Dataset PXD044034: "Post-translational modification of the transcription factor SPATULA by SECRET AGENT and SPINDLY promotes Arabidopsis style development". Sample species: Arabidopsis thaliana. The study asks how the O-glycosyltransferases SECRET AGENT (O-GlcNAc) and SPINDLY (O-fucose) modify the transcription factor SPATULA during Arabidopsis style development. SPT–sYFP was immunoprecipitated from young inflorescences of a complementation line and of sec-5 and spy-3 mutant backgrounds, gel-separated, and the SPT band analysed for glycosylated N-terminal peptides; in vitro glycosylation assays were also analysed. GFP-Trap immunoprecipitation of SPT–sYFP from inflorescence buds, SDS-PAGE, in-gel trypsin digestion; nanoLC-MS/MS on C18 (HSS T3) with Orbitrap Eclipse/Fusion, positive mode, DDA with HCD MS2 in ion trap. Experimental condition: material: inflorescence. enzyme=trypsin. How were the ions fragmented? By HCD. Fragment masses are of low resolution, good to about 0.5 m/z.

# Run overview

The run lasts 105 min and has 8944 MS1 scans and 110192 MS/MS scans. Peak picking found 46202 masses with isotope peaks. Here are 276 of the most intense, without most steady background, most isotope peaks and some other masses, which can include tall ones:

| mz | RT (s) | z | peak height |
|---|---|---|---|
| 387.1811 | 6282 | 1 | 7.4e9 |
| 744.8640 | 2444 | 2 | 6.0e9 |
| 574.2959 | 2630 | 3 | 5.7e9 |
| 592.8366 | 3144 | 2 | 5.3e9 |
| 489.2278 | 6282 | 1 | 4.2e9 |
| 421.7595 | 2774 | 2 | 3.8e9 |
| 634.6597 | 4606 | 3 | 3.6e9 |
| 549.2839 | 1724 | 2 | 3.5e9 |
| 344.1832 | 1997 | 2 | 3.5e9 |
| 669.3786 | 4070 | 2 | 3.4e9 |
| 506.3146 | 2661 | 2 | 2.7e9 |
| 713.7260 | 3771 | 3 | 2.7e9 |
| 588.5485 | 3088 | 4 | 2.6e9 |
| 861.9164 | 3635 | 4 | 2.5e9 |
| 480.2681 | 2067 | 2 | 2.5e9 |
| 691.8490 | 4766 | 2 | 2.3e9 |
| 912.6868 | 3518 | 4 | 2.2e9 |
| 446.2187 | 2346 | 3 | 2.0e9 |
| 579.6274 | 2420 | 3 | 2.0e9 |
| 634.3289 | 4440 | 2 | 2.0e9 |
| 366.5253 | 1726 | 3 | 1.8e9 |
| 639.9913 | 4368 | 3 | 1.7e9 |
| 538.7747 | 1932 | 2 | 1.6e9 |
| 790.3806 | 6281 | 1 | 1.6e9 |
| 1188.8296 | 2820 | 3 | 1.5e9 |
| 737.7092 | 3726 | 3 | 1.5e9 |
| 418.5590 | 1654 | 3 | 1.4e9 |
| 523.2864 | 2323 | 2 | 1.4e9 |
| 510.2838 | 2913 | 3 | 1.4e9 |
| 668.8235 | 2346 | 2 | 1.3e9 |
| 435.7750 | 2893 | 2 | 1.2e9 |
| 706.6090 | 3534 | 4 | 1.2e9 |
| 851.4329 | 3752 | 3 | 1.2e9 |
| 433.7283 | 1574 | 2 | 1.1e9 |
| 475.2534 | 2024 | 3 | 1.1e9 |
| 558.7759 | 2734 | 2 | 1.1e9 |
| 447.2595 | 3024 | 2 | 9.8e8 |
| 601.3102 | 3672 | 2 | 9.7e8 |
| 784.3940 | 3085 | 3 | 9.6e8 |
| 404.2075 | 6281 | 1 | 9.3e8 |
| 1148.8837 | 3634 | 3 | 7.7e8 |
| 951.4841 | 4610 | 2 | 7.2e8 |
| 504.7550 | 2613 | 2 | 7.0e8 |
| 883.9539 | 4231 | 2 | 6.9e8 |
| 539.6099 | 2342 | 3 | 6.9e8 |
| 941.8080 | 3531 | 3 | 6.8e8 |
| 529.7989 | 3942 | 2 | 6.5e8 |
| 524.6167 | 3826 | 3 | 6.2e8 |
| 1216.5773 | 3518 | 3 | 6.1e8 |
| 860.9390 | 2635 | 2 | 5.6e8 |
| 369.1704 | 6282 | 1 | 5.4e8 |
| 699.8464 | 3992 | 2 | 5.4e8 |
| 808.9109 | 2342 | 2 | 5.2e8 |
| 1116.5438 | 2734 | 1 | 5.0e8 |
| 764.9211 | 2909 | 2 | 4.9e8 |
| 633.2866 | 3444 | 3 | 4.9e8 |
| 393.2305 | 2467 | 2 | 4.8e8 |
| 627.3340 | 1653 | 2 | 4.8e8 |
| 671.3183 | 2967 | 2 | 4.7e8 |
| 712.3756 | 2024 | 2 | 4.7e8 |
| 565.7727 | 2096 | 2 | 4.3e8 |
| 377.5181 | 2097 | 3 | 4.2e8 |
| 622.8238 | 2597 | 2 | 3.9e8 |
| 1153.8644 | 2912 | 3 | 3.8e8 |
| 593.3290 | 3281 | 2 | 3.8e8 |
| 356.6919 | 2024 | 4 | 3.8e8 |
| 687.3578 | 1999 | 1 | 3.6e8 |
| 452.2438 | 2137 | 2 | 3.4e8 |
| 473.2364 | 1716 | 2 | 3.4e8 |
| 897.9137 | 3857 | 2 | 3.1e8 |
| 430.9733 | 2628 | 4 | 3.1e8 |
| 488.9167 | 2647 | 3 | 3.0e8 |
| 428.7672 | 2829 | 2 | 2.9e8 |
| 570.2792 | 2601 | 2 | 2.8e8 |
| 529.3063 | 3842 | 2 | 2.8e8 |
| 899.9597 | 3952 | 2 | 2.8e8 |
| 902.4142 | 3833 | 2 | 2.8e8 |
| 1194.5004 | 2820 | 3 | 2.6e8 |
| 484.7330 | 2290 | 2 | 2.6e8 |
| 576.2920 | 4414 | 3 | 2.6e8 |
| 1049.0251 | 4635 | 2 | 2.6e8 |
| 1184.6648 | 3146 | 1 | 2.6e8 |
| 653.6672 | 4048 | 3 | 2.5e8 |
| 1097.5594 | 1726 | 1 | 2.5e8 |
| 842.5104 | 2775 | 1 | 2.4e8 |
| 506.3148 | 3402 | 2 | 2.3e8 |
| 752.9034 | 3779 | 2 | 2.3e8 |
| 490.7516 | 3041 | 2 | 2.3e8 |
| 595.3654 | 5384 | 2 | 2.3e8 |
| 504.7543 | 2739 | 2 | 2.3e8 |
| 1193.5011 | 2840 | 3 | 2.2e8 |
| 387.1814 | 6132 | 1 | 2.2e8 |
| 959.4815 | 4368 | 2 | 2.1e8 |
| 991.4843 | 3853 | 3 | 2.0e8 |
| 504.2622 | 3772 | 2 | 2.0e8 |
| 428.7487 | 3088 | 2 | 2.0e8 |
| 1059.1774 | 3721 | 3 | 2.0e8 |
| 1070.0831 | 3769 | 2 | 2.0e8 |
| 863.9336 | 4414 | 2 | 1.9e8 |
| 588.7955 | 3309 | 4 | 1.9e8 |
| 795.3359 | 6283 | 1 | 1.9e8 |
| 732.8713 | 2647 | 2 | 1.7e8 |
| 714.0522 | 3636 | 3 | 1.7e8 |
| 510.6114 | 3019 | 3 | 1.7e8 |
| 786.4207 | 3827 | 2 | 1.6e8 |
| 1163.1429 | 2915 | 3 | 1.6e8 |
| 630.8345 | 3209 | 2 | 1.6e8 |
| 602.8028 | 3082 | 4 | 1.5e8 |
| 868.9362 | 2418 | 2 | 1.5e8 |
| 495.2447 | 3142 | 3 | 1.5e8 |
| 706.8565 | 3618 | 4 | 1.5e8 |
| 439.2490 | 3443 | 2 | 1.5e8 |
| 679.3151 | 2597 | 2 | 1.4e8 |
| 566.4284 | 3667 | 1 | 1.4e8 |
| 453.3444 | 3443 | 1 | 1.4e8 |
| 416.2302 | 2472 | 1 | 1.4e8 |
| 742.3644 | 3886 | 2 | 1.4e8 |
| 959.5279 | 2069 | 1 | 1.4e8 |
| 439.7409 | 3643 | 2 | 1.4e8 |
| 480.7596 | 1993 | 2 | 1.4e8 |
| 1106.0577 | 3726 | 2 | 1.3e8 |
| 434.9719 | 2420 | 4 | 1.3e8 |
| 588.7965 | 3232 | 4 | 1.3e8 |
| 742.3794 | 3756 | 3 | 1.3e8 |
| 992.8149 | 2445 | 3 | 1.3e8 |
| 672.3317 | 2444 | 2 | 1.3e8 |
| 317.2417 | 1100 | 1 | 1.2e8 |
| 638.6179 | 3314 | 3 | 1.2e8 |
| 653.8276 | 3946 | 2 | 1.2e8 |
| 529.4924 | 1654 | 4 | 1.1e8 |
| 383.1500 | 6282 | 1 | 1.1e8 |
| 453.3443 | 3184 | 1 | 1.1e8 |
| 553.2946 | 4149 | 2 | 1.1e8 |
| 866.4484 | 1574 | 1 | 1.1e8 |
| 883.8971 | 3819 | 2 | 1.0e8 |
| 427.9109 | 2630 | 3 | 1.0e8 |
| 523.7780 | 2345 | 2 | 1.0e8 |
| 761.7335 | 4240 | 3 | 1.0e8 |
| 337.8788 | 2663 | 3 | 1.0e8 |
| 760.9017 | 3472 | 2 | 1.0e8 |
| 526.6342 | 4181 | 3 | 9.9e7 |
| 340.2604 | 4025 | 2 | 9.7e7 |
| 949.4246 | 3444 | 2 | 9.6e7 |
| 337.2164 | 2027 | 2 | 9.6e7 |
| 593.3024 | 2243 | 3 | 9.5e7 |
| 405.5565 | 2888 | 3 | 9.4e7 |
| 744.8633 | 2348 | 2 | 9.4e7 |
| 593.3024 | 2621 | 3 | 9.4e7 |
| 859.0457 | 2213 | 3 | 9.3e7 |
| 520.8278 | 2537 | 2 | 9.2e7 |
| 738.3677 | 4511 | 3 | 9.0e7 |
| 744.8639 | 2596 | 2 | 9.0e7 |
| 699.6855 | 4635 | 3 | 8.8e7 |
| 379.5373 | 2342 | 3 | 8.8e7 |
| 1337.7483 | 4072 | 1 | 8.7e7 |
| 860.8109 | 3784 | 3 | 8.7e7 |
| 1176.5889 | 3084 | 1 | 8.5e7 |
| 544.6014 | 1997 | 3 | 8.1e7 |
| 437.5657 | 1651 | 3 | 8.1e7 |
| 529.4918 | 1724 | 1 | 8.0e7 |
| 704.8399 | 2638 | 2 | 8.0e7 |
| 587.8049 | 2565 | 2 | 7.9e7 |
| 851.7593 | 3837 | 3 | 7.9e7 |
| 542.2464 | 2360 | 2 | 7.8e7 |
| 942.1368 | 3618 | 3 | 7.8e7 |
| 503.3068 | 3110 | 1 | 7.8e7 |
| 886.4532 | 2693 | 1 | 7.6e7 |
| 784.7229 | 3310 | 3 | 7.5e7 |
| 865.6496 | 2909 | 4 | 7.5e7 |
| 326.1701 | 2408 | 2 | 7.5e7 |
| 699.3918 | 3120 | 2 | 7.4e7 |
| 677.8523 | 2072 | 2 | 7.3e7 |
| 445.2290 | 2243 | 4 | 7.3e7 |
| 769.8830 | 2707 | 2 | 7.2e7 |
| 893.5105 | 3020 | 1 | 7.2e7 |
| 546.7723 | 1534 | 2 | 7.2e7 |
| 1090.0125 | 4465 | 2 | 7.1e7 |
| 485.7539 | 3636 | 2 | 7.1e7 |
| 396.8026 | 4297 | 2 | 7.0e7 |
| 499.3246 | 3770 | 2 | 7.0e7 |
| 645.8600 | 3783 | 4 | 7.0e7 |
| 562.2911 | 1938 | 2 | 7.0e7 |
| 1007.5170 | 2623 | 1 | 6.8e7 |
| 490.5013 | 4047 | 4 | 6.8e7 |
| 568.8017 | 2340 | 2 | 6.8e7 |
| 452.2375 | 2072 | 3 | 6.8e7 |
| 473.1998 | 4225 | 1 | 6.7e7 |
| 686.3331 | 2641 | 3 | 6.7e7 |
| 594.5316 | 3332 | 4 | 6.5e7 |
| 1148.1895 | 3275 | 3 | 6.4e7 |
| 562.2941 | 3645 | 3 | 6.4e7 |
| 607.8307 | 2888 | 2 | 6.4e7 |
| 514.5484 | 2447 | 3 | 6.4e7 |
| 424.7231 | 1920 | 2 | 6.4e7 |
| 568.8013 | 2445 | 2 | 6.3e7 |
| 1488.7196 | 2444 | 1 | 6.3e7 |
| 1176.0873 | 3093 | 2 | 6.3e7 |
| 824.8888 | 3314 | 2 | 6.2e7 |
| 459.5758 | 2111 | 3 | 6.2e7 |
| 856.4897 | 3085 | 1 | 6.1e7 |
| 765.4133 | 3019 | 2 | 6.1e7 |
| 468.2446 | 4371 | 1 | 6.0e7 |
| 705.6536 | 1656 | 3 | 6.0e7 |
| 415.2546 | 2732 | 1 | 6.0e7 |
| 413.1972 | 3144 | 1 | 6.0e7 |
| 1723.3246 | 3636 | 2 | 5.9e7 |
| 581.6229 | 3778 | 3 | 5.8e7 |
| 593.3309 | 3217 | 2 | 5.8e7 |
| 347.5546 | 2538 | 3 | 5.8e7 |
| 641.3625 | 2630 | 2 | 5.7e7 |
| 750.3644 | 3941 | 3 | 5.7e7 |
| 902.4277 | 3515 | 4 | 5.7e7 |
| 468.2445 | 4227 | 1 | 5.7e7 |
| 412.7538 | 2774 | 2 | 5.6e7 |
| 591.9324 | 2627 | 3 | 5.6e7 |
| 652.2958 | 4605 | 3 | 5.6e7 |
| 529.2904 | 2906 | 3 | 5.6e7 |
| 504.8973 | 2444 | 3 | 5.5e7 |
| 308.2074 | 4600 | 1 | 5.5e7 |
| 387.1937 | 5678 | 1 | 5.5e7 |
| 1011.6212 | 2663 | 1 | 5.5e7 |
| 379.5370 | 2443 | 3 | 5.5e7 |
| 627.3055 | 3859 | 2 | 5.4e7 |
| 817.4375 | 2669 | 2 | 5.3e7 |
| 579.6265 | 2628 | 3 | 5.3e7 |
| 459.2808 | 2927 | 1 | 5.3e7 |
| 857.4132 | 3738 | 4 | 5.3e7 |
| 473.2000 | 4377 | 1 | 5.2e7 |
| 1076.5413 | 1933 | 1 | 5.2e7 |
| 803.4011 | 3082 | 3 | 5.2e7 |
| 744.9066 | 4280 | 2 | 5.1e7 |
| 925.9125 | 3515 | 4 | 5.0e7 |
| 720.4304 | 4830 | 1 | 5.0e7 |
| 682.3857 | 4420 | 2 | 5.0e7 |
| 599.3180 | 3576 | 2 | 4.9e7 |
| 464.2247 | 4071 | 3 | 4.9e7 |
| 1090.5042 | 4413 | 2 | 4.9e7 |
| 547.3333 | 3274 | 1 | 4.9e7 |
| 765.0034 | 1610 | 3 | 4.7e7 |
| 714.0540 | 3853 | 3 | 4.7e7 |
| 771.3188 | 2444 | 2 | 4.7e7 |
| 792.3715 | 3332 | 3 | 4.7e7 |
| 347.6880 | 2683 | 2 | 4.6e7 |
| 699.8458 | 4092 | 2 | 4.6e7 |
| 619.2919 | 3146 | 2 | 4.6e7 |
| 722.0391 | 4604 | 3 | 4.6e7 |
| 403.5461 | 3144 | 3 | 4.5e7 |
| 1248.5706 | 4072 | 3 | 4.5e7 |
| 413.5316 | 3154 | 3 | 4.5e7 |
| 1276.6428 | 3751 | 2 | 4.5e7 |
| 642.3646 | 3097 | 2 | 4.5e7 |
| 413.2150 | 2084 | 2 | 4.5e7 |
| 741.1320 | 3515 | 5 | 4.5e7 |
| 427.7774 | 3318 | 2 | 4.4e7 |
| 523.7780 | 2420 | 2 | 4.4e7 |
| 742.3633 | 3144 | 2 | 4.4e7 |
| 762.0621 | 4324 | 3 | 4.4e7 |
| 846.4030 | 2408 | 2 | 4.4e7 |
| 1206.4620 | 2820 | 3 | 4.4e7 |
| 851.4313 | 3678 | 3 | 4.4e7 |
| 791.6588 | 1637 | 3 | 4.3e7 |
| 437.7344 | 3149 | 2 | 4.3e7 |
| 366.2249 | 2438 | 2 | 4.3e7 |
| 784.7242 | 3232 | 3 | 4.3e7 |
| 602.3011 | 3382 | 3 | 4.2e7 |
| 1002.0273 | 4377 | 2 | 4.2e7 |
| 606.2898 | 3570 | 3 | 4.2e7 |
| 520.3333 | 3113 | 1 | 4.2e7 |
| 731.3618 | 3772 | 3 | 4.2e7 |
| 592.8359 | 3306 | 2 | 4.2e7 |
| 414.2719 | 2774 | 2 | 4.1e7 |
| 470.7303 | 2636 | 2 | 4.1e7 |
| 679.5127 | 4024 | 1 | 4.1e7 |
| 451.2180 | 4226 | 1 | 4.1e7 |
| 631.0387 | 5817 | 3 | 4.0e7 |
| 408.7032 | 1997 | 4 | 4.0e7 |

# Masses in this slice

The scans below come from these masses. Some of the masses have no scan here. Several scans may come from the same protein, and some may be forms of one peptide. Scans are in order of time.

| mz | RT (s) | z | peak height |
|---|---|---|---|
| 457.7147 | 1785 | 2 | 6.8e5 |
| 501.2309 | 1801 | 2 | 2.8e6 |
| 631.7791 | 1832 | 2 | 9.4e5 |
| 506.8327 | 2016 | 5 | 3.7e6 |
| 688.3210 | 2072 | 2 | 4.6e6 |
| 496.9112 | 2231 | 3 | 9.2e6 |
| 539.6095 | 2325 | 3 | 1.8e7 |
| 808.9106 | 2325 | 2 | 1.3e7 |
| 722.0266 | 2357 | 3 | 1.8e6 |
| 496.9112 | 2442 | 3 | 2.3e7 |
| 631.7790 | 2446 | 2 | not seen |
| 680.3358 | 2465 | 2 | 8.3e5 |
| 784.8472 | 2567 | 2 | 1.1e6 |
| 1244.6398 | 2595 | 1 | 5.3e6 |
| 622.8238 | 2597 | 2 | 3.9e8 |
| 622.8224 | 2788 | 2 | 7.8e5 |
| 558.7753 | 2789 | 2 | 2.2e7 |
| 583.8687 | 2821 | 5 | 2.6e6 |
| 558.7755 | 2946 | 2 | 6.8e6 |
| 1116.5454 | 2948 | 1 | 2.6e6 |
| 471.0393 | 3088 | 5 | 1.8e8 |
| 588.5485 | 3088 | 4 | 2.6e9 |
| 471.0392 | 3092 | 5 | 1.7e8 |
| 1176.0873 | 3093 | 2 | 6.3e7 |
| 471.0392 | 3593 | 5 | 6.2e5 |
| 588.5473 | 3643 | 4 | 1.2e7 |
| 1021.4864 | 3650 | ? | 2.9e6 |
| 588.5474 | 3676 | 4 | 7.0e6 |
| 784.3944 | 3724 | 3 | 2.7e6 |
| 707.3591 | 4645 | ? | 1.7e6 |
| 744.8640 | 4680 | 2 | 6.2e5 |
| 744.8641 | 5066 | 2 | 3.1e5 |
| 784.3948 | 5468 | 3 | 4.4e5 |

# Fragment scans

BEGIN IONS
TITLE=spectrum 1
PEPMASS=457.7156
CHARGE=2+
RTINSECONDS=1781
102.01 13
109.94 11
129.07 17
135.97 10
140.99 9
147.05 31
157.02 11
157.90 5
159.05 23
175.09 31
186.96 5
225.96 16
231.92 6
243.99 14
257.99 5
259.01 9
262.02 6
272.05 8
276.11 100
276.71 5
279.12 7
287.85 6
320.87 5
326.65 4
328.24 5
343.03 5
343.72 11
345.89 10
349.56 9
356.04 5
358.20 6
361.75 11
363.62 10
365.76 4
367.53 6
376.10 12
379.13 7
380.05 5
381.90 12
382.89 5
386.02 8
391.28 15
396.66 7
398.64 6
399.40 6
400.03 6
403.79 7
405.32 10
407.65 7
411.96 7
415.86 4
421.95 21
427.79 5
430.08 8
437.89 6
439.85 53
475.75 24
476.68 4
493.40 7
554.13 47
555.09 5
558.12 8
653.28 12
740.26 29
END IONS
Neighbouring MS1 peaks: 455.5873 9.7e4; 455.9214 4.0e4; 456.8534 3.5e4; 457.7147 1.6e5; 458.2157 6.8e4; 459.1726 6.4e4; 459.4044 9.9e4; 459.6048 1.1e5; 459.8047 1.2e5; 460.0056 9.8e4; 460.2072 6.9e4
Fragment assignments: y1 (175.09), y2 (276.11), y3 (391.28), y4 (554.13), y5 (653.28), b3 (262.02), y2-NH3 (259.01), y7-H2O++ (405.32), b2-H2O (157.02), b3-H2O (243.99), b4-H2O (343.03), a2 (147.05), b7 or y6 (740.26), imm Y (135.97), y4 isotope (555.09)
Rank 1: SSSVYDTR
Conf.: very high, 99%
Protein: Transcription factor SPATULA (SPT, Q9FUA4)

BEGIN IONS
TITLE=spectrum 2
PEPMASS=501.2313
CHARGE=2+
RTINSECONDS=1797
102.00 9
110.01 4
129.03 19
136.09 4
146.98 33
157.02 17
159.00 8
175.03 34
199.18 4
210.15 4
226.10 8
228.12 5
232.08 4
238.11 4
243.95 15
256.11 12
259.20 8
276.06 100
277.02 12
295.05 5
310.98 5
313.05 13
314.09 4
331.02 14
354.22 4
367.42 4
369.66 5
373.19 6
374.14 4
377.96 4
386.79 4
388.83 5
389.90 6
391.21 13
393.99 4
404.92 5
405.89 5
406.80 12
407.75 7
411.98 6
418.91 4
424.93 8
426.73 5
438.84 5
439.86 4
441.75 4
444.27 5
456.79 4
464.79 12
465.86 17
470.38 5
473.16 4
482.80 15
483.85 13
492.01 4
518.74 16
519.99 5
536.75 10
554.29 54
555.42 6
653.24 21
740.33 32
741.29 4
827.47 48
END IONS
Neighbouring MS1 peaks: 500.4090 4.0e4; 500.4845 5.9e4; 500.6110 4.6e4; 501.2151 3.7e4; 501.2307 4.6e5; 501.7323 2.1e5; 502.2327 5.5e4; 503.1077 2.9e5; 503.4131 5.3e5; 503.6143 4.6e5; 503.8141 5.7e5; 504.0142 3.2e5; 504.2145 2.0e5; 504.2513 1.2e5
Relative to scan 1, the neutral mass is about 87.03 Da heavier. The peaks in common include scan 1's y2, y3, y4 and y5.
Fragment assignments: y2 (276.06), y3 (391.21), y4 (554.29), y5 (653.24), y6 (740.33), y7 (827.47), y2-NH3 (259.20), y3-H2O (373.19), b3-H2O (243.95), b4-H2O (331.02), a2 (146.98), b2-H2O or y1-H2O (157.02), y1 or b2 (175.03), imm Y (136.09), y4 isotope (555.42), y6 isotope (741.29)
Rank 1: SSSSVYDTR
Conf.: very high, 99%
Protein: Transcription factor SPATULA (SPT, Q9FUA4)

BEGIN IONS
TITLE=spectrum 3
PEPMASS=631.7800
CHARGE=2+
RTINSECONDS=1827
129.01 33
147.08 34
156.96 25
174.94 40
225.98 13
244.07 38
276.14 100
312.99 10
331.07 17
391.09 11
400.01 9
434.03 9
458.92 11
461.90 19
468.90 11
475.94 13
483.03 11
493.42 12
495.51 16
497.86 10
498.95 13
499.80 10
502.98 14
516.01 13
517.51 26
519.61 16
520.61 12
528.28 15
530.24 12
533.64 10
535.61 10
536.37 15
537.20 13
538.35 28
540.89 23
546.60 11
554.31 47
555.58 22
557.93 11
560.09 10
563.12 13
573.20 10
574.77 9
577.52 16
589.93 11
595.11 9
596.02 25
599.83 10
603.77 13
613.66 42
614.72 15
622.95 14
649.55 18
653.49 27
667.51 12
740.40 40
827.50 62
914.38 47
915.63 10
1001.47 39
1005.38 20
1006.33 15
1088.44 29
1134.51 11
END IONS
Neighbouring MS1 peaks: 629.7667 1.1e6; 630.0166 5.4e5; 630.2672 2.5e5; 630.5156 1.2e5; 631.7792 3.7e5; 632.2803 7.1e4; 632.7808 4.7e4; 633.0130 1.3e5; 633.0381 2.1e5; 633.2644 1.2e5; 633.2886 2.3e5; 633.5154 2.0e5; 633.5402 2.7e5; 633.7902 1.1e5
Compared with scan 2, this peptide measures about 261.10 Da heavier. Recurring here: that scan's y2, y3, y4, y6 and y7. Shifted by that mass: that scan's y5 to 914.38 (y8 here).
Fragment assignments: y2 (276.14), y3 (391.09), y4 (554.31), y6 (740.40), y7 (827.50), y8 (914.38), y9 (1001.47), b2-H2O (156.96), b3-H2O (244.07), b4-H2O (331.07), a2 (147.08), b2 or y1 (174.94), y10 or b11 (1088.44), p-H2O++ (622.95)
Rank 1: SSSSSSSVYDTR
Conf.: very high, 99%
Protein: Transcription factor SPATULA (SPT, Q9FUA4)

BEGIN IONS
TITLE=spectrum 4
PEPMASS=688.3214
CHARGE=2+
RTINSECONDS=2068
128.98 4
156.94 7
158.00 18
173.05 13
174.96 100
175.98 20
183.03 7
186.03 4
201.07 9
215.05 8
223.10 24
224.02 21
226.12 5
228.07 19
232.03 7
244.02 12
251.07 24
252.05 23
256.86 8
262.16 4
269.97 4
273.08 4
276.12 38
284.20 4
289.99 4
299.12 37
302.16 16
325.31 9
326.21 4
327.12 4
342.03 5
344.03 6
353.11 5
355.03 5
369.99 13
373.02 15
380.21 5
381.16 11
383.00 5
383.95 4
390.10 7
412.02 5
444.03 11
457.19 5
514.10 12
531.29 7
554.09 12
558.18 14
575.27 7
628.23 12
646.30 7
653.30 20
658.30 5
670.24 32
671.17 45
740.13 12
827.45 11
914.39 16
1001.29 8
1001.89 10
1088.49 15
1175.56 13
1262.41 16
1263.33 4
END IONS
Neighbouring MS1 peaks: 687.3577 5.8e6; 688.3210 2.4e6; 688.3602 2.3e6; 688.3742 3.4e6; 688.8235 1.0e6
Against scan 3, this peptide measures about 113.08 Da heavier. The peaks in common include that scan's y2, y4, y6, y7, y8 and y9.
Fragment assignments: y1 (174.96), y2 (276.12), y4 (554.09), y5 (653.30), y6 (740.13), y7 (827.45), y8 (914.39), y9 (1001.29), y10 (1088.49), y11 (1175.56), y12 (1262.41), b2 (201.07), y1-H2O (156.94), y1-NH3 (158.00), y3-H2O (373.02), b2-H2O (183.03), b3-H2O (269.97), b5-H2O (444.03), b6-H2O (531.29), a2 (173.05), y12 isotope (1263.33)
Rank 1: ISSSSSSSVYDTR
Conf.: very high, 99%
Protein: Transcription factor SPATULA (SPT, Q9FUA4)

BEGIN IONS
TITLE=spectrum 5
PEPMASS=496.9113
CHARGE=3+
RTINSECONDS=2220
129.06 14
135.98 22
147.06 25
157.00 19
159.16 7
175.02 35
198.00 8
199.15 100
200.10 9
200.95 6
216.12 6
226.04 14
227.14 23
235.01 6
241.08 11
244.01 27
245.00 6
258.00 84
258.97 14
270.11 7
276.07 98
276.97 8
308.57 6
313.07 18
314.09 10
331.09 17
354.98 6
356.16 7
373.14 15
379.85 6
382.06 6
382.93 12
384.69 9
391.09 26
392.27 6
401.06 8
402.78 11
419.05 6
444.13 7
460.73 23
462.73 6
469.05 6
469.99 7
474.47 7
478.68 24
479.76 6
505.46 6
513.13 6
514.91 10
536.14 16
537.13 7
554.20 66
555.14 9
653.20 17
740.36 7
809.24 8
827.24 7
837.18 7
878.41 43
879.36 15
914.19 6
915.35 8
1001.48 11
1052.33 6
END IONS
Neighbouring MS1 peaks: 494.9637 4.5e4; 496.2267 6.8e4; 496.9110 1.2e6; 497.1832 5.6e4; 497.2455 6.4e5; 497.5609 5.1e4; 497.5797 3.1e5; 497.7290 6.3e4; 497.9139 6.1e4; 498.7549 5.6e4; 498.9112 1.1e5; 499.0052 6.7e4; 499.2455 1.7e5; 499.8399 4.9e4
Relative to scan 4, this peptide measures about 113.08 Da heavier. Recurring here: that scan's y1, y2, y4, y5, y6, y7, y8 and y9.
Fragment assignments: y1 (175.02), y2 (276.07), y3 (391.09), y4 (554.20), y5 (653.20), y6 (740.36), y7 (827.24), y8 (914.19), y9 (1001.48), b2 (227.14), b4 (401.06), y1-H2O (157.00), a2 (199.15), y3-H2O or a4 (373.14), imm Y (135.98), y3 isotope (392.27), y4 isotope (555.14)
Rank 1: LISSSSSSSVYDTR
Conf.: very high, 99%
Protein: Transcription factor SPATULA (SPT, Q9FUA4)

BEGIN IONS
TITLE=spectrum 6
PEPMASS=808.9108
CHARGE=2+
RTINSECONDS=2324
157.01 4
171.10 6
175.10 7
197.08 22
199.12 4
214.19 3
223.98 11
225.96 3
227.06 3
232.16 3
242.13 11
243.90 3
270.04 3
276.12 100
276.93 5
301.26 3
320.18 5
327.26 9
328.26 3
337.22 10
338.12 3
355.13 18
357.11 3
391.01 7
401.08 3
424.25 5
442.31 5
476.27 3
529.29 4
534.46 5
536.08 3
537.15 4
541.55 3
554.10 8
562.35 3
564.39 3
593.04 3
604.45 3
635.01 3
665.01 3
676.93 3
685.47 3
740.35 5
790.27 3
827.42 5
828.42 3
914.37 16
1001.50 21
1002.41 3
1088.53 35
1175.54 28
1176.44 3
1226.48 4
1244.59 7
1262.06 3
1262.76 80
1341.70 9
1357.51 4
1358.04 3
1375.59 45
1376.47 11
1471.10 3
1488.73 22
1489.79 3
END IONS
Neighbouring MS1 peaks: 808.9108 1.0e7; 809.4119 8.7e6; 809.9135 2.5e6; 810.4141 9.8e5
Compared with scan 5, the neutral mass is about 128.09 Da heavier. The peaks in common include scan 5's y1, y2, y4, y6, y7, y8 and y9. Moved by the same mass: scan 5's b2 to 355.13 (b3 here), b4 to 529.29 (b5 here).
Fragment assignments: y1 (175.10), y2 (276.12), y4 (554.10), y6 (740.35), y7 (827.42), y8 (914.37), y9 (1001.50), y10 (1088.53), y11 (1175.54), y12 (1262.76), y13 (1375.59), y14 (1488.73), b2 (242.13), b3 (355.13), b4 (442.31), b5 (529.29), b12 (1226.48), b13 (1341.70), y1-H2O (157.01), y4-NH3 (537.15), y12-H2O (1244.59), b3-H2O (337.22), b4-H2O (424.25), b7-H2O (685.47), a2 (214.19), a3 (327.26), y7 isotope (828.42), y9 isotope (1002.41), y11 isotope (1176.44), y13 isotope (1376.47), y14 isotope (1489.79)
Rank 1: KLISSSSSSSVYDTR
Conf.: very high, 99%
Protein: Transcription factor SPATULA (SPT, Q9FUA4)

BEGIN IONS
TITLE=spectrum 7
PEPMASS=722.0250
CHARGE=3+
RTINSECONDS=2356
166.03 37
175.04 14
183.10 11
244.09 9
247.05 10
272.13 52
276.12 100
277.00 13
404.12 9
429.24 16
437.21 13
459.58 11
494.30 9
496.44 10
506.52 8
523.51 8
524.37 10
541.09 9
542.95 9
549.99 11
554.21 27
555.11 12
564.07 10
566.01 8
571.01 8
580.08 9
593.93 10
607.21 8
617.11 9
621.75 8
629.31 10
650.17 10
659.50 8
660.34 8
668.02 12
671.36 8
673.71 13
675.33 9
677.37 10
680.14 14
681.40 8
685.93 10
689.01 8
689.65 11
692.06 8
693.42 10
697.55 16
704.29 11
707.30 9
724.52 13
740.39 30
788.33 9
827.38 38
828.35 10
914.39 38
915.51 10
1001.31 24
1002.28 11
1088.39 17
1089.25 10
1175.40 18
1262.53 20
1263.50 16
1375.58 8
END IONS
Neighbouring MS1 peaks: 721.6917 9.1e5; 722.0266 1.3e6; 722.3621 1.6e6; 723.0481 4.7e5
Fragment assignments: y1 (175.04), y2 (276.12), y4 (554.21), y6 (740.39), y7 (827.38), y8 (914.39), y9 (1001.31), y10 (1088.39), y11 (1175.40), y12 (1262.53), y13 (1375.58), b2 (247.05), b6 (675.33), b7 (788.33), y4 isotope (555.11), y7 isotope (828.35), y8 isotope (915.51), y9 isotope (1002.28), y10 isotope (1089.25), y12 isotope (1263.50)
Rank 1: VM(+15.99)GDKKLISSSSSSSVYDTR picked at isotope +1
Conf.: very high, 99%
Protein: Transcription factor SPATULA (SPT, Q9FUA4)

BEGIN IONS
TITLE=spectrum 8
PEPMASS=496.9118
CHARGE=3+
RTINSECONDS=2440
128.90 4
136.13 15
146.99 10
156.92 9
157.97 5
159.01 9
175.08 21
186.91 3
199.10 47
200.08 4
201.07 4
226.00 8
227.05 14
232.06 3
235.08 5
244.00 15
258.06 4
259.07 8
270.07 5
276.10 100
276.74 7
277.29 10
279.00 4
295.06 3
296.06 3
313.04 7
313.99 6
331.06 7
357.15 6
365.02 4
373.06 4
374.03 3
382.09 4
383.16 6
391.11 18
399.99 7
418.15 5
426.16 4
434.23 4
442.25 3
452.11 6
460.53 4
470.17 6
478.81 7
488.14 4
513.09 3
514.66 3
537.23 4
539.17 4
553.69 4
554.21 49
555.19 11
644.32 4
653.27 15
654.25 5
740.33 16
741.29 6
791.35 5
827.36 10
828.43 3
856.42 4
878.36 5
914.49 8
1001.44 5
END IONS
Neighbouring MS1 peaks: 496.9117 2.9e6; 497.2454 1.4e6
The same precursor as scan 5, but 4 min later. Recurring here: that scan's y2, y3, y4, y5, y6, y7, y8 and y9.
Fragment assignments: y1 (175.08), y2 (276.10), y3 (391.11), y4 (554.21), y5 (653.27), y6 (740.33), y7 (827.36), y8 (914.49), y9 (1001.44), b2 (227.05), b5 (488.14), y2-NH3 (259.07), y4-NH3 (537.23), b4-H2O (383.16), b7-H2O (644.32), a2 (199.10), imm Y (136.13), y4 isotope (555.19), y5 isotope (654.25), y6 isotope (741.29), y7 isotope (828.43)
Rank 1: LISSSSSSSVYDTR
Conf.: very high, 99%
Protein: Transcription factor SPATULA (SPT, Q9FUA4)

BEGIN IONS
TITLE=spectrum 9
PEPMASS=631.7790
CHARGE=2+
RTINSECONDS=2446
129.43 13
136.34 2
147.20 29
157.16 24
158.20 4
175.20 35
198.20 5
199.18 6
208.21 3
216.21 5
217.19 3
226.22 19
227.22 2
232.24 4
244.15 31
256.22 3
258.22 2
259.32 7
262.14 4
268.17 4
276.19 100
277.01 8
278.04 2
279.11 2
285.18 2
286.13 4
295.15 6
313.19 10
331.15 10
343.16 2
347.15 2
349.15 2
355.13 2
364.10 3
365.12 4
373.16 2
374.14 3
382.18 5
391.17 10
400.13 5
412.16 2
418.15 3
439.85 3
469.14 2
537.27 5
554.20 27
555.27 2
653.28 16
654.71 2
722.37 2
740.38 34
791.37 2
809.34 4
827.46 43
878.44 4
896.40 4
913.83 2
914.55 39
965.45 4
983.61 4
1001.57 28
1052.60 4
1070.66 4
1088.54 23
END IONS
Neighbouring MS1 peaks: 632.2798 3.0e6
Same precursor as scan 3, but 10 min later. Recurring here: that scan's y2, y3, y4, y6, y7, y8 and y9.
Fragment assignments: y2 (276.19), y3 (391.17), y4 (554.20), y5 (653.28), y6 (740.38), y7 (827.46), y8 (914.55), y9 (1001.57), b3 (262.14), b4 (349.15), y2-H2O (258.22), y3-H2O (373.16), y3-NH3 (374.14), y4-NH3 (537.27), y6-H2O (722.37), y7-H2O (809.34), y8-H2O (896.40), y9-H2O (983.61), b3-H2O (244.15), b4-H2O (331.15), b5-H2O (418.15), a2 (147.20), b2-H2O or y1-H2O (157.16), y1 or b2 (175.20), y10 or b11 (1088.54), y4 isotope (555.27)
Rank 1: SSSSSSSVYDTR
Conf.: very high, 99%
Protein: Transcription factor SPATULA (SPT, Q9FUA4)

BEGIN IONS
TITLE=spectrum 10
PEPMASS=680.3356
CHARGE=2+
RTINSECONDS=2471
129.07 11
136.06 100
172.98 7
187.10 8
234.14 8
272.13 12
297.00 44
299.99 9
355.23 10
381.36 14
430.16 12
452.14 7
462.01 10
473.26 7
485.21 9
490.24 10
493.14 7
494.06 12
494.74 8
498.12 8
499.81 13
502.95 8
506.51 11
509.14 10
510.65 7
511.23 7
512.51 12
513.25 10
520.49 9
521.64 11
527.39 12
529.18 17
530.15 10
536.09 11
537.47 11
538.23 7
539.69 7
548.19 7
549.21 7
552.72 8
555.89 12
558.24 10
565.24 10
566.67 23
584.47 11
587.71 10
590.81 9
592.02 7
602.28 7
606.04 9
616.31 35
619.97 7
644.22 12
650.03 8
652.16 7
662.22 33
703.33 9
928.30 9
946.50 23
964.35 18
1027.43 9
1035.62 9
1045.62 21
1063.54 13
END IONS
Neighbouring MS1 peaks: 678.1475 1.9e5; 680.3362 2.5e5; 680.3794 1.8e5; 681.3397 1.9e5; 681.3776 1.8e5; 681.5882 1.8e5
Compared with scan 6, this peptide measures about 257.15 Da lighter. The peaks in common include that scan's b3 and b5. Shifted by that mass: scan 6's y4 to 297.00 (y2 here).
Fragment assignments: y2 (297.00), b3 (355.23), b5 (529.18), b6 (616.31), b7 (703.33), b10 (964.35), b11 (1063.54), b5-H2O (511.23), b10-H2O (946.50), imm Y (136.06)
Rank 1: KLISSSSSSSVYD
Conf.: very high, 99%
Protein: Transcription factor SPATULA (SPT, Q9FUA4)

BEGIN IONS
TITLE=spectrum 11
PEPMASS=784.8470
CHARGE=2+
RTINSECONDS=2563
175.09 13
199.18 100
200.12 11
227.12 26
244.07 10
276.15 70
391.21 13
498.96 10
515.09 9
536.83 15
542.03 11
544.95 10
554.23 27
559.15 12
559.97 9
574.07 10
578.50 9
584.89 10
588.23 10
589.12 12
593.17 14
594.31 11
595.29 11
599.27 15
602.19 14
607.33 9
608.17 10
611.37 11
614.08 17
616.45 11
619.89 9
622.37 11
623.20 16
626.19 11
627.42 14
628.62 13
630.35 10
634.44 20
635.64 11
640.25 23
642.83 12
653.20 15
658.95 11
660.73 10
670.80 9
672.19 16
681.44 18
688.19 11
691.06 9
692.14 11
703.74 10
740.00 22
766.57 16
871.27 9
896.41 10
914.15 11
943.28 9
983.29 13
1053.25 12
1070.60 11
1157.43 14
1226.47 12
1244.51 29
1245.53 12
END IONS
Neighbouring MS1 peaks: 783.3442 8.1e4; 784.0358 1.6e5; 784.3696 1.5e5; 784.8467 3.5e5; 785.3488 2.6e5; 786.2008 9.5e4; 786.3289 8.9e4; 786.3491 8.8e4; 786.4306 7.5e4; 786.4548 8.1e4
Fragment assignments: y1 (175.09), y2 (276.15), y3 (391.21), y4 (554.23), y5 (653.20), y10++ (584.89), b2 (227.12), y8-H2O (896.41), y11-H3PO4 (1157.43), y12-H3PO4 (1244.51), a2 (199.18), y12-H3PO4 isotope (1245.53)
Rank 1: LISSSS(+79.97)SSSVYDTR
Conf.: low, 40%
Other possibilities: LISSSSS(+79.97)SSVYDTR - very low, 20%; LISSSSSS(+79.97)SVYDTR - very low, 20%; LISSS(+79.97)SSSSVYDTR - very low, 10%
Protein: Transcription factor SPATULA (SPT, Q9FUA4)

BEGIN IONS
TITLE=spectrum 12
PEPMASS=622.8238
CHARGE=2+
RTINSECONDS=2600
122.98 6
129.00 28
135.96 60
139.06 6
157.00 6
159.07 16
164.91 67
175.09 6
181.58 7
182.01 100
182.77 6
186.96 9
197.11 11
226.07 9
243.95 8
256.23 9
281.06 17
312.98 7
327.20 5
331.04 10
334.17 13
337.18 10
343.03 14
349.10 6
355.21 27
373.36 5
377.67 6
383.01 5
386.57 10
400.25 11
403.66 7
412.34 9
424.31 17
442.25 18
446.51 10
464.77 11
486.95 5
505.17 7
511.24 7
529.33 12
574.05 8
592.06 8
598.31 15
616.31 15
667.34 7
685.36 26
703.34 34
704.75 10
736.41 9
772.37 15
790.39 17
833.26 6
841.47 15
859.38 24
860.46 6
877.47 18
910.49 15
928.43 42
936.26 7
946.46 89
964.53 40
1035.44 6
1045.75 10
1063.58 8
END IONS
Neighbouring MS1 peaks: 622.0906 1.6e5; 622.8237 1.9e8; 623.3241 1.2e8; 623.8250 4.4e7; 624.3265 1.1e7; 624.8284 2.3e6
Compared with scan 10, the neutral mass is about 115.02 Da lighter. The peaks in common include scan 10's b3, b5, b6, b7, b10 and b11. Moved by the same mass: that scan's y2 to 182.01 (y1 here).
Fragment assignments: y1 (182.01), y2 (281.06), b3 (355.21), b4 (442.25), b5 (529.33), b6 (616.31), b7 (703.34), b8 (790.39), b9 (877.47), b10 (964.53), b11 (1063.58), b3-H2O (337.18), b4-H2O (424.31), b5-H2O (511.24), b6-H2O (598.31), b7-H2O (685.36), b8-H2O (772.37), b9-H2O (859.38), b10-H2O (946.46), a3 (327.20), a11 (1035.44), imm Y (135.96)
Rank 1: KLISSSSSSSVY
Conf.: very high, 99%
Protein: Transcription factor SPATULA (SPT, Q9FUA4)

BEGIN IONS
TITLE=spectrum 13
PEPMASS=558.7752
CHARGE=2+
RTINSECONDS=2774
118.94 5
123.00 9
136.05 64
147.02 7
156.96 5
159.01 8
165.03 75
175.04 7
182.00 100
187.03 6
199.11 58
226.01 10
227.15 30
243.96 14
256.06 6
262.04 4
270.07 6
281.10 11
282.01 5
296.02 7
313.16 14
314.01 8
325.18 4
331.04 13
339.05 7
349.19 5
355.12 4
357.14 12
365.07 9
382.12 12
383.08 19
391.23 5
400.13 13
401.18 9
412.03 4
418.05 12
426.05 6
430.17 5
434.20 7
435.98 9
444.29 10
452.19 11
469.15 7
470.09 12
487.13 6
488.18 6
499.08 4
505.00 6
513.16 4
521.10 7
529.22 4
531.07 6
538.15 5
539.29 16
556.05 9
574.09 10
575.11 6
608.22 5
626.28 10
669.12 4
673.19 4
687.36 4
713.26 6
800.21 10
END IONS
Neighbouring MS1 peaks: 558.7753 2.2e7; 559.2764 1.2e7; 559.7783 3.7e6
Against scan 12, the neutral mass is about 128.10 Da lighter. Recurring here: that scan's y1 and y2. Moved by the same mass: scan 12's b3 to 227.15 (b2 here), b6 to 488.18 (b5 here).
Fragment assignments: y1 (182.00), y2 (281.10), b2 (227.15), b5 (488.18), y1-NH3 (165.03), b3-H2O (296.02), b4-H2O (383.08), b5-H2O (470.09), a2 (199.11), imm Y (136.05)
Rank 1: LISSSSSSSVY
Conf.: very high, 99%
Protein: Transcription factor SPATULA (SPT, Q9FUA4)

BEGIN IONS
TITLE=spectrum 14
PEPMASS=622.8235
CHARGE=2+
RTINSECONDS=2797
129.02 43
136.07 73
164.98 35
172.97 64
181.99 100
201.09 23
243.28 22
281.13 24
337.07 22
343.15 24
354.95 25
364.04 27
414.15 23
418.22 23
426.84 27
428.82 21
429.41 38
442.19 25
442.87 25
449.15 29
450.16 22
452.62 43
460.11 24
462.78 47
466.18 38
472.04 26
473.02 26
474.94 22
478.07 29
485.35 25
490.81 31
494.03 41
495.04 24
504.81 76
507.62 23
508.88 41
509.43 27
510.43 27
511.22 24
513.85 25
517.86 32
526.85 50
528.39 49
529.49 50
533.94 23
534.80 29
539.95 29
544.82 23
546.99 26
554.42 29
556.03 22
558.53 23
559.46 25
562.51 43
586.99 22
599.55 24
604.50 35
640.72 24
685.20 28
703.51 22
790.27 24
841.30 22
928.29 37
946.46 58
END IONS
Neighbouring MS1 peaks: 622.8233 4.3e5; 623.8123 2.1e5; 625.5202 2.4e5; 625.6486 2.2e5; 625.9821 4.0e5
The same precursor as scan 12, but 3 min later. Recurring here: that scan's b4, b5, b7, b8, y1 and y2.
Fragment assignments: y1 (181.99), y2 (281.13), b4 (442.19), b5 (529.49), b7 (703.51), b8 (790.27), b10-H2O (946.46), imm Y (136.07)
Rank 1: KLISSSSSSSVY
Conf.: very high, 99%
Protein: Transcription factor SPATULA (SPT, Q9FUA4)

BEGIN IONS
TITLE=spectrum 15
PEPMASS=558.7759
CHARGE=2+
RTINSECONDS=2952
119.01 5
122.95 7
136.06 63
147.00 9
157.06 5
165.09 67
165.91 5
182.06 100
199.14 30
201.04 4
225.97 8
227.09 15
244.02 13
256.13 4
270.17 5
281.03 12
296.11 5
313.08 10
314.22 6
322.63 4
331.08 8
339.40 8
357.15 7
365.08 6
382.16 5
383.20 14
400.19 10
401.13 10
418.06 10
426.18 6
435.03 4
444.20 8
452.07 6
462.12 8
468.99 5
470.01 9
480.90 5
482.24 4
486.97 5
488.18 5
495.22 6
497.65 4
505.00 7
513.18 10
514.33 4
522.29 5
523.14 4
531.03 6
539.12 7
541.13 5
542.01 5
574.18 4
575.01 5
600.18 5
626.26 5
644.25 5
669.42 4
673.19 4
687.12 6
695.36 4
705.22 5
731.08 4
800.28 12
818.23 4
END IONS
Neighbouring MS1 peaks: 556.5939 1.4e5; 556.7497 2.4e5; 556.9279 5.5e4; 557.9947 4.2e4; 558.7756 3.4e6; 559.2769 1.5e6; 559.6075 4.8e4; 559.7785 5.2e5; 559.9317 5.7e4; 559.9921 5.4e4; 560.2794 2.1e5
The same precursor as scan 13, but 3 min later. Recurring here: scan 13's b2, y1 and y2.
Fragment assignments: y1 (182.06), y2 (281.03), b2 (227.09), b4 (401.13), b3-H2O (296.11), b4-H2O (383.20), b5-H2O (470.01), b7-H2O (644.25), b9-H2O (818.23), a2 (199.14), imm Y (136.06)
Rank 1: LISSSSSSSVY
Conf.: very high, 99%
Protein: Transcription factor SPATULA (SPT, Q9FUA4)

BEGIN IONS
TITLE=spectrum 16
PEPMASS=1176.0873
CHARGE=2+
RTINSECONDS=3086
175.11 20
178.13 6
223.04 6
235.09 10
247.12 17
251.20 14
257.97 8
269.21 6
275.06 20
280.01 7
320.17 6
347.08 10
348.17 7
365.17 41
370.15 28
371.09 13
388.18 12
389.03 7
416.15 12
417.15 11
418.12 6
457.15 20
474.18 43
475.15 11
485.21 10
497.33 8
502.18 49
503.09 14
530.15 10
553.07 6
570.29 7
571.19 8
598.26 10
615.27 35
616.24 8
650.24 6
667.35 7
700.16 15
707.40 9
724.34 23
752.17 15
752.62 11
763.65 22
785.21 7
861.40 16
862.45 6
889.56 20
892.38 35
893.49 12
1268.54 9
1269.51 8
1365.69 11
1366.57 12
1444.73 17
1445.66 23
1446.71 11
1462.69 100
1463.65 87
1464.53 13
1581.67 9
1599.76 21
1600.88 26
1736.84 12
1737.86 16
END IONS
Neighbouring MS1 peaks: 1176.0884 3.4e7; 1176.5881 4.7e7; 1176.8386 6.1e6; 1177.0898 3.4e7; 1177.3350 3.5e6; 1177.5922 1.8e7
Fragment assignments: y1 (175.11), y5 (650.24), y6 (763.65), y7 (892.38), y11 (1268.54), y12 (1365.69), y13 (1462.69), y14 (1599.76), y15 (1736.84), b3 (365.17), b4 (502.18), b5 (615.27), b6 (752.17), b7 (889.56), y13-H2O (1444.73), y13-NH3 (1445.66), y14-H2O (1581.67), b3-H2O (347.08), b4-NH3 (485.21), b5-NH3 (598.26), a4 (474.18), a6 (724.34), a7 (861.40), b4 isotope (503.09), b5 isotope (616.24), y7 isotope (893.49), y11 isotope (1269.51), y12 isotope (1366.57), y13-NH3 isotope (1446.71), y13 isotope (1463.65), y14 isotope (1600.88)
Rank 1: INHHLHHPPSSSDEISQFLR
Conf.: very high, 99%
Protein: Transcription factor SPATULA (SPT, Q9FUA4)

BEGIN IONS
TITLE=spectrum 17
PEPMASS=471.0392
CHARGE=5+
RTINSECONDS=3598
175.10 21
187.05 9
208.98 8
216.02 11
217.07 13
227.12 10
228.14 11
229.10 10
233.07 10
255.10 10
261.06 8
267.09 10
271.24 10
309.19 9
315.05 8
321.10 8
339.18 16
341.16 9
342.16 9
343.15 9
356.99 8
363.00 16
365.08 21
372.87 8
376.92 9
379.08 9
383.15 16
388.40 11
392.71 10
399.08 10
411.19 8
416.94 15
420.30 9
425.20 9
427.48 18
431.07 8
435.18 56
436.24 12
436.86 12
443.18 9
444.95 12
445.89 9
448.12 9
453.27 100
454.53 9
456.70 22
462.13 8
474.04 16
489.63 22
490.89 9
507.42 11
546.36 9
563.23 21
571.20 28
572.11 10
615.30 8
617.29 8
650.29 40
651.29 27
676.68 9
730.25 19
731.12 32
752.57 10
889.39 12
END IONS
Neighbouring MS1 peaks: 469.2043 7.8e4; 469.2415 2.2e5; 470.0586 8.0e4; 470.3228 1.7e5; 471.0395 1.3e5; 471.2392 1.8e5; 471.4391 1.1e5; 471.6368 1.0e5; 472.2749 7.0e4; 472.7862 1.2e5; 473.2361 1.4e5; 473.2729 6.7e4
The same neutral mass as scan 16, at another charge, but 9 min later. Shared peaks include that scan's b3, b5, b7, y1 and y5.
Fragment assignments: y1 (175.10), y3 (435.18), y4 (563.23), y5 (650.29), b2 (228.14), b3 (365.08), b5 (615.30), b7 (889.39), b13++ (730.25), y3 isotope (436.24)
Rank 1: INHHLHHPPSSSDEISQFLR
Conf.: very high, 99%
Protein: Transcription factor SPATULA (SPT, Q9FUA4)

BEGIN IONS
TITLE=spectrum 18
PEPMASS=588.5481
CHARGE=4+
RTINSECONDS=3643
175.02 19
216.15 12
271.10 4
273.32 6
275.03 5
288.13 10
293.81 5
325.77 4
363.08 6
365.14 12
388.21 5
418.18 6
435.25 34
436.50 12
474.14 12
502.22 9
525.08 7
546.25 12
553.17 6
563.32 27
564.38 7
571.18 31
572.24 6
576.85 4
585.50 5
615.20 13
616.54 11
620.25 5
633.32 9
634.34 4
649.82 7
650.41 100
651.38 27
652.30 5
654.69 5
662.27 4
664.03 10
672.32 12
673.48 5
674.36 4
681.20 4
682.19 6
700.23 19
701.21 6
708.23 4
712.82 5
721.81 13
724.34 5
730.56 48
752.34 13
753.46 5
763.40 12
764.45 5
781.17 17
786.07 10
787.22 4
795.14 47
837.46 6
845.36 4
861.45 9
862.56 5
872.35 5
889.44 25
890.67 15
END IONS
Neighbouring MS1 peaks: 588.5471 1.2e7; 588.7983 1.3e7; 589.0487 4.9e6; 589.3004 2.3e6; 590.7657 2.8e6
Same neutral mass as scan 16, at another charge, but 9 min later. Recurring here: that scan's b3, b4, b5, b6, b7, y1, y5 and y6.
Fragment assignments: y1 (175.02), y2 (288.13), y3 (435.25), y4 (563.32), y5 (650.41), y6 (763.40), b3 (365.14), b4 (502.22), b5 (615.20), b6 (752.34), b7 (889.44), b13++ (730.56), b14++ (795.14), y2-NH3 (271.10), y3-NH3 (418.18), y4-NH3 (546.25), y5-NH3 (633.32), b7-NH3 (872.35), b12-H2O++ (664.03), a6 (724.34), a7 (861.45), b13-NH3++ or b13-H2O++ (721.81), y4 isotope (564.38), y5-NH3 isotope (634.34), y5 isotope (651.38), b6 isotope (753.46), y6 isotope (764.45)
Rank 1: INHHLHHPPSSSDEISQFLR
Conf.: very high, 99%
Protein: Transcription factor SPATULA (SPT, Q9FUA4)

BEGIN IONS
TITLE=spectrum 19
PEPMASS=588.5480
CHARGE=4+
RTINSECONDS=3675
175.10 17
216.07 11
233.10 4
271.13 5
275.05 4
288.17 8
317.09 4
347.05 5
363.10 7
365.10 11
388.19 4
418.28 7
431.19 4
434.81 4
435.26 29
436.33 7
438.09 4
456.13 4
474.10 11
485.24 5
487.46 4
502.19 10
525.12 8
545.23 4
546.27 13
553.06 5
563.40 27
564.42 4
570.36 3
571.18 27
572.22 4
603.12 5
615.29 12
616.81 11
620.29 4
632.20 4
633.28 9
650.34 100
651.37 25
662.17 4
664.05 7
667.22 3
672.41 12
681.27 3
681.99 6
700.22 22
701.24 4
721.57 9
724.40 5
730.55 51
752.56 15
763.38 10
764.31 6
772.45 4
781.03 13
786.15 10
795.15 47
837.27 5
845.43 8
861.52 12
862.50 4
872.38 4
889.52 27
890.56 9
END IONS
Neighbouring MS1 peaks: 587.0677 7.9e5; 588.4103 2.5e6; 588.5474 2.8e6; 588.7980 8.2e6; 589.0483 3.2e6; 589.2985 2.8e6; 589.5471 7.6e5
The same precursor as scan 18. Recurring here: that scan's b13++, b14++, y1, y2, y3, y4, y5 and y6.
Fragment assignments: y1 (175.10), y2 (288.17), y3 (435.26), y4 (563.40), y5 (650.34), y6 (763.38), b3 (365.10), b4 (502.19), b5 (615.29), b7 (889.52), b13++ (730.55), b14++ (795.15), y2-NH3 (271.13), y4-NH3 (546.27), y5-NH3 (633.28), b4-NH3 (485.24), b7-NH3 (872.38), b13-H2O++ (721.57), a6 (724.40), y3 isotope (436.33), y4 isotope (564.42), y5 isotope (651.37), y6 isotope (764.31), b7 isotope (890.56)
Rank 1: INHHLHHPPSSSDEISQFLR
Conf.: very high, 99%
Protein: Transcription factor SPATULA (SPT, Q9FUA4)

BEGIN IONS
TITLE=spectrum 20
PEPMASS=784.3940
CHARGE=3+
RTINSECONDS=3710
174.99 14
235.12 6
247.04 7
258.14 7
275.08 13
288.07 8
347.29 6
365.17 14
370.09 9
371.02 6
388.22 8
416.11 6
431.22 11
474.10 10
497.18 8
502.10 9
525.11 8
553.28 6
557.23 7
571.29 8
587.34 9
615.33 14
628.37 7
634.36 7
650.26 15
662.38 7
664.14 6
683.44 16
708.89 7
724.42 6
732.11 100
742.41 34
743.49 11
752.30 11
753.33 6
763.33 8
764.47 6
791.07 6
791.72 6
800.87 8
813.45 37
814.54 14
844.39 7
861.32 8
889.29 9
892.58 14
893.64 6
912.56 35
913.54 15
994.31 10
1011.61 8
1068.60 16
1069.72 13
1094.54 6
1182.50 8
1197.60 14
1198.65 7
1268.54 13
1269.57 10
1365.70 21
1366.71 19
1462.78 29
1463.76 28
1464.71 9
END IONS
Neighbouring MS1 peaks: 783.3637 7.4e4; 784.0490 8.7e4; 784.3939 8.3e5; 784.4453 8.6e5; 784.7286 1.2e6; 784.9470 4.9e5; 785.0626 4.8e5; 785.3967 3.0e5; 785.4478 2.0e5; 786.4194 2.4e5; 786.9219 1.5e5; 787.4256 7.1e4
Same neutral mass as scan 16, at another charge, but 10 min later. Shared peaks include that scan's b7, y1, y5, y6, y7, y11, y12 and y13.
Fragment assignments: y1 (174.99), y2 (288.07), y5 (650.26), y6 (763.33), y7 (892.58), y9 (1094.54), y11 (1268.54), y12 (1365.70), y12++ (683.44), y13 (1462.78), y13++ (732.11), y14++ (800.87), y17++ (994.31), y18+++ (708.89), b3 (365.17), b4 (502.10), b5 (615.33), b6 (752.30), b7 (889.29), b3-H2O (347.29), a5 (587.34), a6 (724.42), b6 isotope (753.33), y7 isotope (893.64), y11 isotope (1269.57), y12 isotope (1366.71), y13 isotope (1463.76)
Rank 1: INHHLHHPPSSSDEISQFLR
Conf.: very high, 99%
Protein: Transcription factor SPATULA (SPT, Q9FUA4)

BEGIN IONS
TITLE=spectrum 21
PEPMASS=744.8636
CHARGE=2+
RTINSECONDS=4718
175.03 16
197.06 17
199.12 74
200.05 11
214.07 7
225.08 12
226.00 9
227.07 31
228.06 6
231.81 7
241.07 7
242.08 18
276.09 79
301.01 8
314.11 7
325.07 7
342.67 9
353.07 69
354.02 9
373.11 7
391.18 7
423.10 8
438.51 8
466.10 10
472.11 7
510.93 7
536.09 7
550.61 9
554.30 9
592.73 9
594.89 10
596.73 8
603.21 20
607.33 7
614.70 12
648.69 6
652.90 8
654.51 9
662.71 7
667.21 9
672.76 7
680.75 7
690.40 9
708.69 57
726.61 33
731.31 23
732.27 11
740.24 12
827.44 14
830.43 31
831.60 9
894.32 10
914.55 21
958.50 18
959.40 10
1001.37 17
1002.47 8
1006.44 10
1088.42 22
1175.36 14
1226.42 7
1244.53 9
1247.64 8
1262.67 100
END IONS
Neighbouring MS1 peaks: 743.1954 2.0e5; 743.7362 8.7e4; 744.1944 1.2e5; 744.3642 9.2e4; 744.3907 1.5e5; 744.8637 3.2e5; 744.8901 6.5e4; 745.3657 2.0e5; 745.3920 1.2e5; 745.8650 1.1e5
The same neutral mass as scan 5, in a different charge state, but 42 min later. The peaks in common include that scan's b2, y1, y2, y3, y4, y6, y7 and y9.
Fragment assignments: y1 (175.03), y2 (276.09), y3 (391.18), y4 (554.30), y6 (740.24), y7 (827.44), y9 (1001.37), y10 (1088.42), y11 (1175.36), y12 (1262.67), b2 (227.07), b3 (314.11), y12-H2O (1244.53), b8-H2O (731.31), a2 (199.12), b8-H2O isotope (732.27), y9 isotope (1002.47)
Rank 1: LISSSSSSSVYDTR
Conf.: very high, 99%
Protein: Transcription factor SPATULA (SPT, Q9FUA4)

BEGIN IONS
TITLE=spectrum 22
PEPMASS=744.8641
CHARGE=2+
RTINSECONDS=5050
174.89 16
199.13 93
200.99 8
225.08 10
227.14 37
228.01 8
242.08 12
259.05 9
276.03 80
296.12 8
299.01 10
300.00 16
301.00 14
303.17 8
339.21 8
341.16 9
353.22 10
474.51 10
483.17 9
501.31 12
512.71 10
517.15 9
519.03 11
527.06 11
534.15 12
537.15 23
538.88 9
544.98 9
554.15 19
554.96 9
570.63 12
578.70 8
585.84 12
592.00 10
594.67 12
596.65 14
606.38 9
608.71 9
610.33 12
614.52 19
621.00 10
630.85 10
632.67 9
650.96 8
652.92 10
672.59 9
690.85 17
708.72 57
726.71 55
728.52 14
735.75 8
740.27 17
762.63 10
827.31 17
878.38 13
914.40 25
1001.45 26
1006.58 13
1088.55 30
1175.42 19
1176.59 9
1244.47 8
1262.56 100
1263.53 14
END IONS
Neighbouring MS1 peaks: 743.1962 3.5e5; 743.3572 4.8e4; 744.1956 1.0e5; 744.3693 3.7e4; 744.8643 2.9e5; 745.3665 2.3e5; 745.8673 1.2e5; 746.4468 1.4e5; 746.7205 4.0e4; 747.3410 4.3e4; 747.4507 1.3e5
The same neutral mass as scan 8, at another charge, but 44 min later. Recurring here: that scan's b2, y1, y2, y4, y6, y7, y8 and y9.
Fragment assignments: y1 (174.89), y2 (276.03), y4 (554.15), y6 (740.27), y7 (827.31), y8 (914.40), y9 (1001.45), y9++ (501.31), y10 (1088.55), y11 (1175.42), y12 (1262.56), b2 (227.14), y2-NH3 (259.05), y4-NH3 (537.15), y12-H2O (1244.47), b3-H2O (296.12), a2 (199.13), p-H2O++ (735.75), y11 isotope (1176.59), y12 isotope (1263.53)
Rank 1: LISSSSSSSVYDTR
Conf.: very high, 99%
Protein: Transcription factor SPATULA (SPT, Q9FUA4)

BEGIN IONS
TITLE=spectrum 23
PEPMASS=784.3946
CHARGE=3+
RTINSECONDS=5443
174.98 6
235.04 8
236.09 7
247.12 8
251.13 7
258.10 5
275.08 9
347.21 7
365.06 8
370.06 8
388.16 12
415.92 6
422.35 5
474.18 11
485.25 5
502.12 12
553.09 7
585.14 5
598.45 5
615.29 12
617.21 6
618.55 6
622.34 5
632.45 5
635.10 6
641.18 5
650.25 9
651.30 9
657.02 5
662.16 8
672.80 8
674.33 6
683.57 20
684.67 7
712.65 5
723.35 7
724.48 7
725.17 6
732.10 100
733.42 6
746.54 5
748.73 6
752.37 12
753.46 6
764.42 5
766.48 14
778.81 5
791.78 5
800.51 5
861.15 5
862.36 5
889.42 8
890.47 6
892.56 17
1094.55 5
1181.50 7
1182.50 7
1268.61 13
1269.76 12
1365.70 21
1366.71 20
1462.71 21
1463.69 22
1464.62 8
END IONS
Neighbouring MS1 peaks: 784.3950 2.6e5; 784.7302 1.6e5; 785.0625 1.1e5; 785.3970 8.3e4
Same neutral mass as scan 19, at another charge, but 29 min later. Shared peaks include scan 19's b3, b4, b5, b7, y1 and y5.
Fragment assignments: y1 (174.98), y5 (650.25), y7 (892.56), y9 (1094.55), y10 (1181.50), y11 (1268.61), y12 (1365.70), y12++ (683.57), y13 (1462.71), y13++ (732.10), y14++ (800.51), b3 (365.06), b4 (502.12), b5 (615.29), b6 (752.37), b7 (889.42), b12++ (672.80), y12-H2O++ (674.33), b3-H2O (347.21), a4 (474.18), b6 isotope (753.46), y10 isotope (1182.50), y11 isotope (1269.76), y12 isotope (1366.71), y13 isotope (1463.69)
Rank 1: INHHLHHPPSSSDEISQFLR
Conf.: very high, 99%
Protein: Transcription factor SPATULA (SPT, Q9FUA4)

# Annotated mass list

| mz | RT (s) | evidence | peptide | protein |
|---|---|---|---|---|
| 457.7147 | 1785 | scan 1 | SSSVYDTR | SPT |
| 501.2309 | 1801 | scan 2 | SSSSVYDTR | SPT |
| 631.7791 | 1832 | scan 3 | SSSSSSSVYDTR | SPT |
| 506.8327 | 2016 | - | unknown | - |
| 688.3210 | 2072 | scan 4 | ISSSSSSSVYDTR | SPT |
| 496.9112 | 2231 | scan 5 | LISSSSSSSVYDTR | SPT |
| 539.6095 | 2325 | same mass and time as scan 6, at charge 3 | KLISSSSSSSVYDTR | SPT |
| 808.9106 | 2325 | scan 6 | KLISSSSSSSVYDTR | SPT |
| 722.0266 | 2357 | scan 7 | VM(+15.99)GDKKLISSSSSSSVYDTR picked at isotope +1 | SPT |
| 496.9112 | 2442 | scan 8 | LISSSSSSSVYDTR | SPT |
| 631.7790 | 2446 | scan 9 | SSSSSSSVYDTR | SPT |
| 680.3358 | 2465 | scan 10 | KLISSSSSSSVYD | SPT |
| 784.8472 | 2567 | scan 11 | LISSSS(+79.97)SSSVYDTR (site uncertain) | SPT |
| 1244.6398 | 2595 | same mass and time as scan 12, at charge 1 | KLISSSSSSSVY | SPT |
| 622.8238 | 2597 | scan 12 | KLISSSSSSSVY | SPT |
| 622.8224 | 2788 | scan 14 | KLISSSSSSSVY | SPT |
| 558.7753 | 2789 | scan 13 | LISSSSSSSVY | SPT |
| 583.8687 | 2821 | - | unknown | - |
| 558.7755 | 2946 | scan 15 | LISSSSSSSVY | SPT |
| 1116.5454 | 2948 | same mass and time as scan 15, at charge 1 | LISSSSSSSVY | SPT |
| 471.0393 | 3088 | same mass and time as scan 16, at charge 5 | INHHLHHPPSSSDEISQFLR | SPT |
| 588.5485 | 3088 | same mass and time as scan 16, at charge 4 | INHHLHHPPSSSDEISQFLR | SPT |
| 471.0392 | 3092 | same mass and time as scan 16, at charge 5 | INHHLHHPPSSSDEISQFLR | SPT |
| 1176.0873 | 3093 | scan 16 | INHHLHHPPSSSDEISQFLR | SPT |
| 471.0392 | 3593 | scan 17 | INHHLHHPPSSSDEISQFLR | SPT |
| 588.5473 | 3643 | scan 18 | INHHLHHPPSSSDEISQFLR | SPT |
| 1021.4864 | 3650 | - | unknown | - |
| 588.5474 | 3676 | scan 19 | INHHLHHPPSSSDEISQFLR | SPT |
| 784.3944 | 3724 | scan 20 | INHHLHHPPSSSDEISQFLR | SPT |
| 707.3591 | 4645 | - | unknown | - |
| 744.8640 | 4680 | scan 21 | LISSSSSSSVYDTR | SPT |
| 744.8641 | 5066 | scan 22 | LISSSSSSSVYDTR | SPT |
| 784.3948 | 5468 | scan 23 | INHHLHHPPSSSDEISQFLR | SPT |

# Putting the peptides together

- Scans 1, 2, 3, 4, 5, 6, 7, 8, 9, 10, 11, 12, 13, 14, 15, 16, 17, 18, 19, 20, 21, 22 and 23: 11 peptides of Transcription factor SPATULA (SPT, Q9FUA4). These scans cover residues 15-54 of its 373 residues.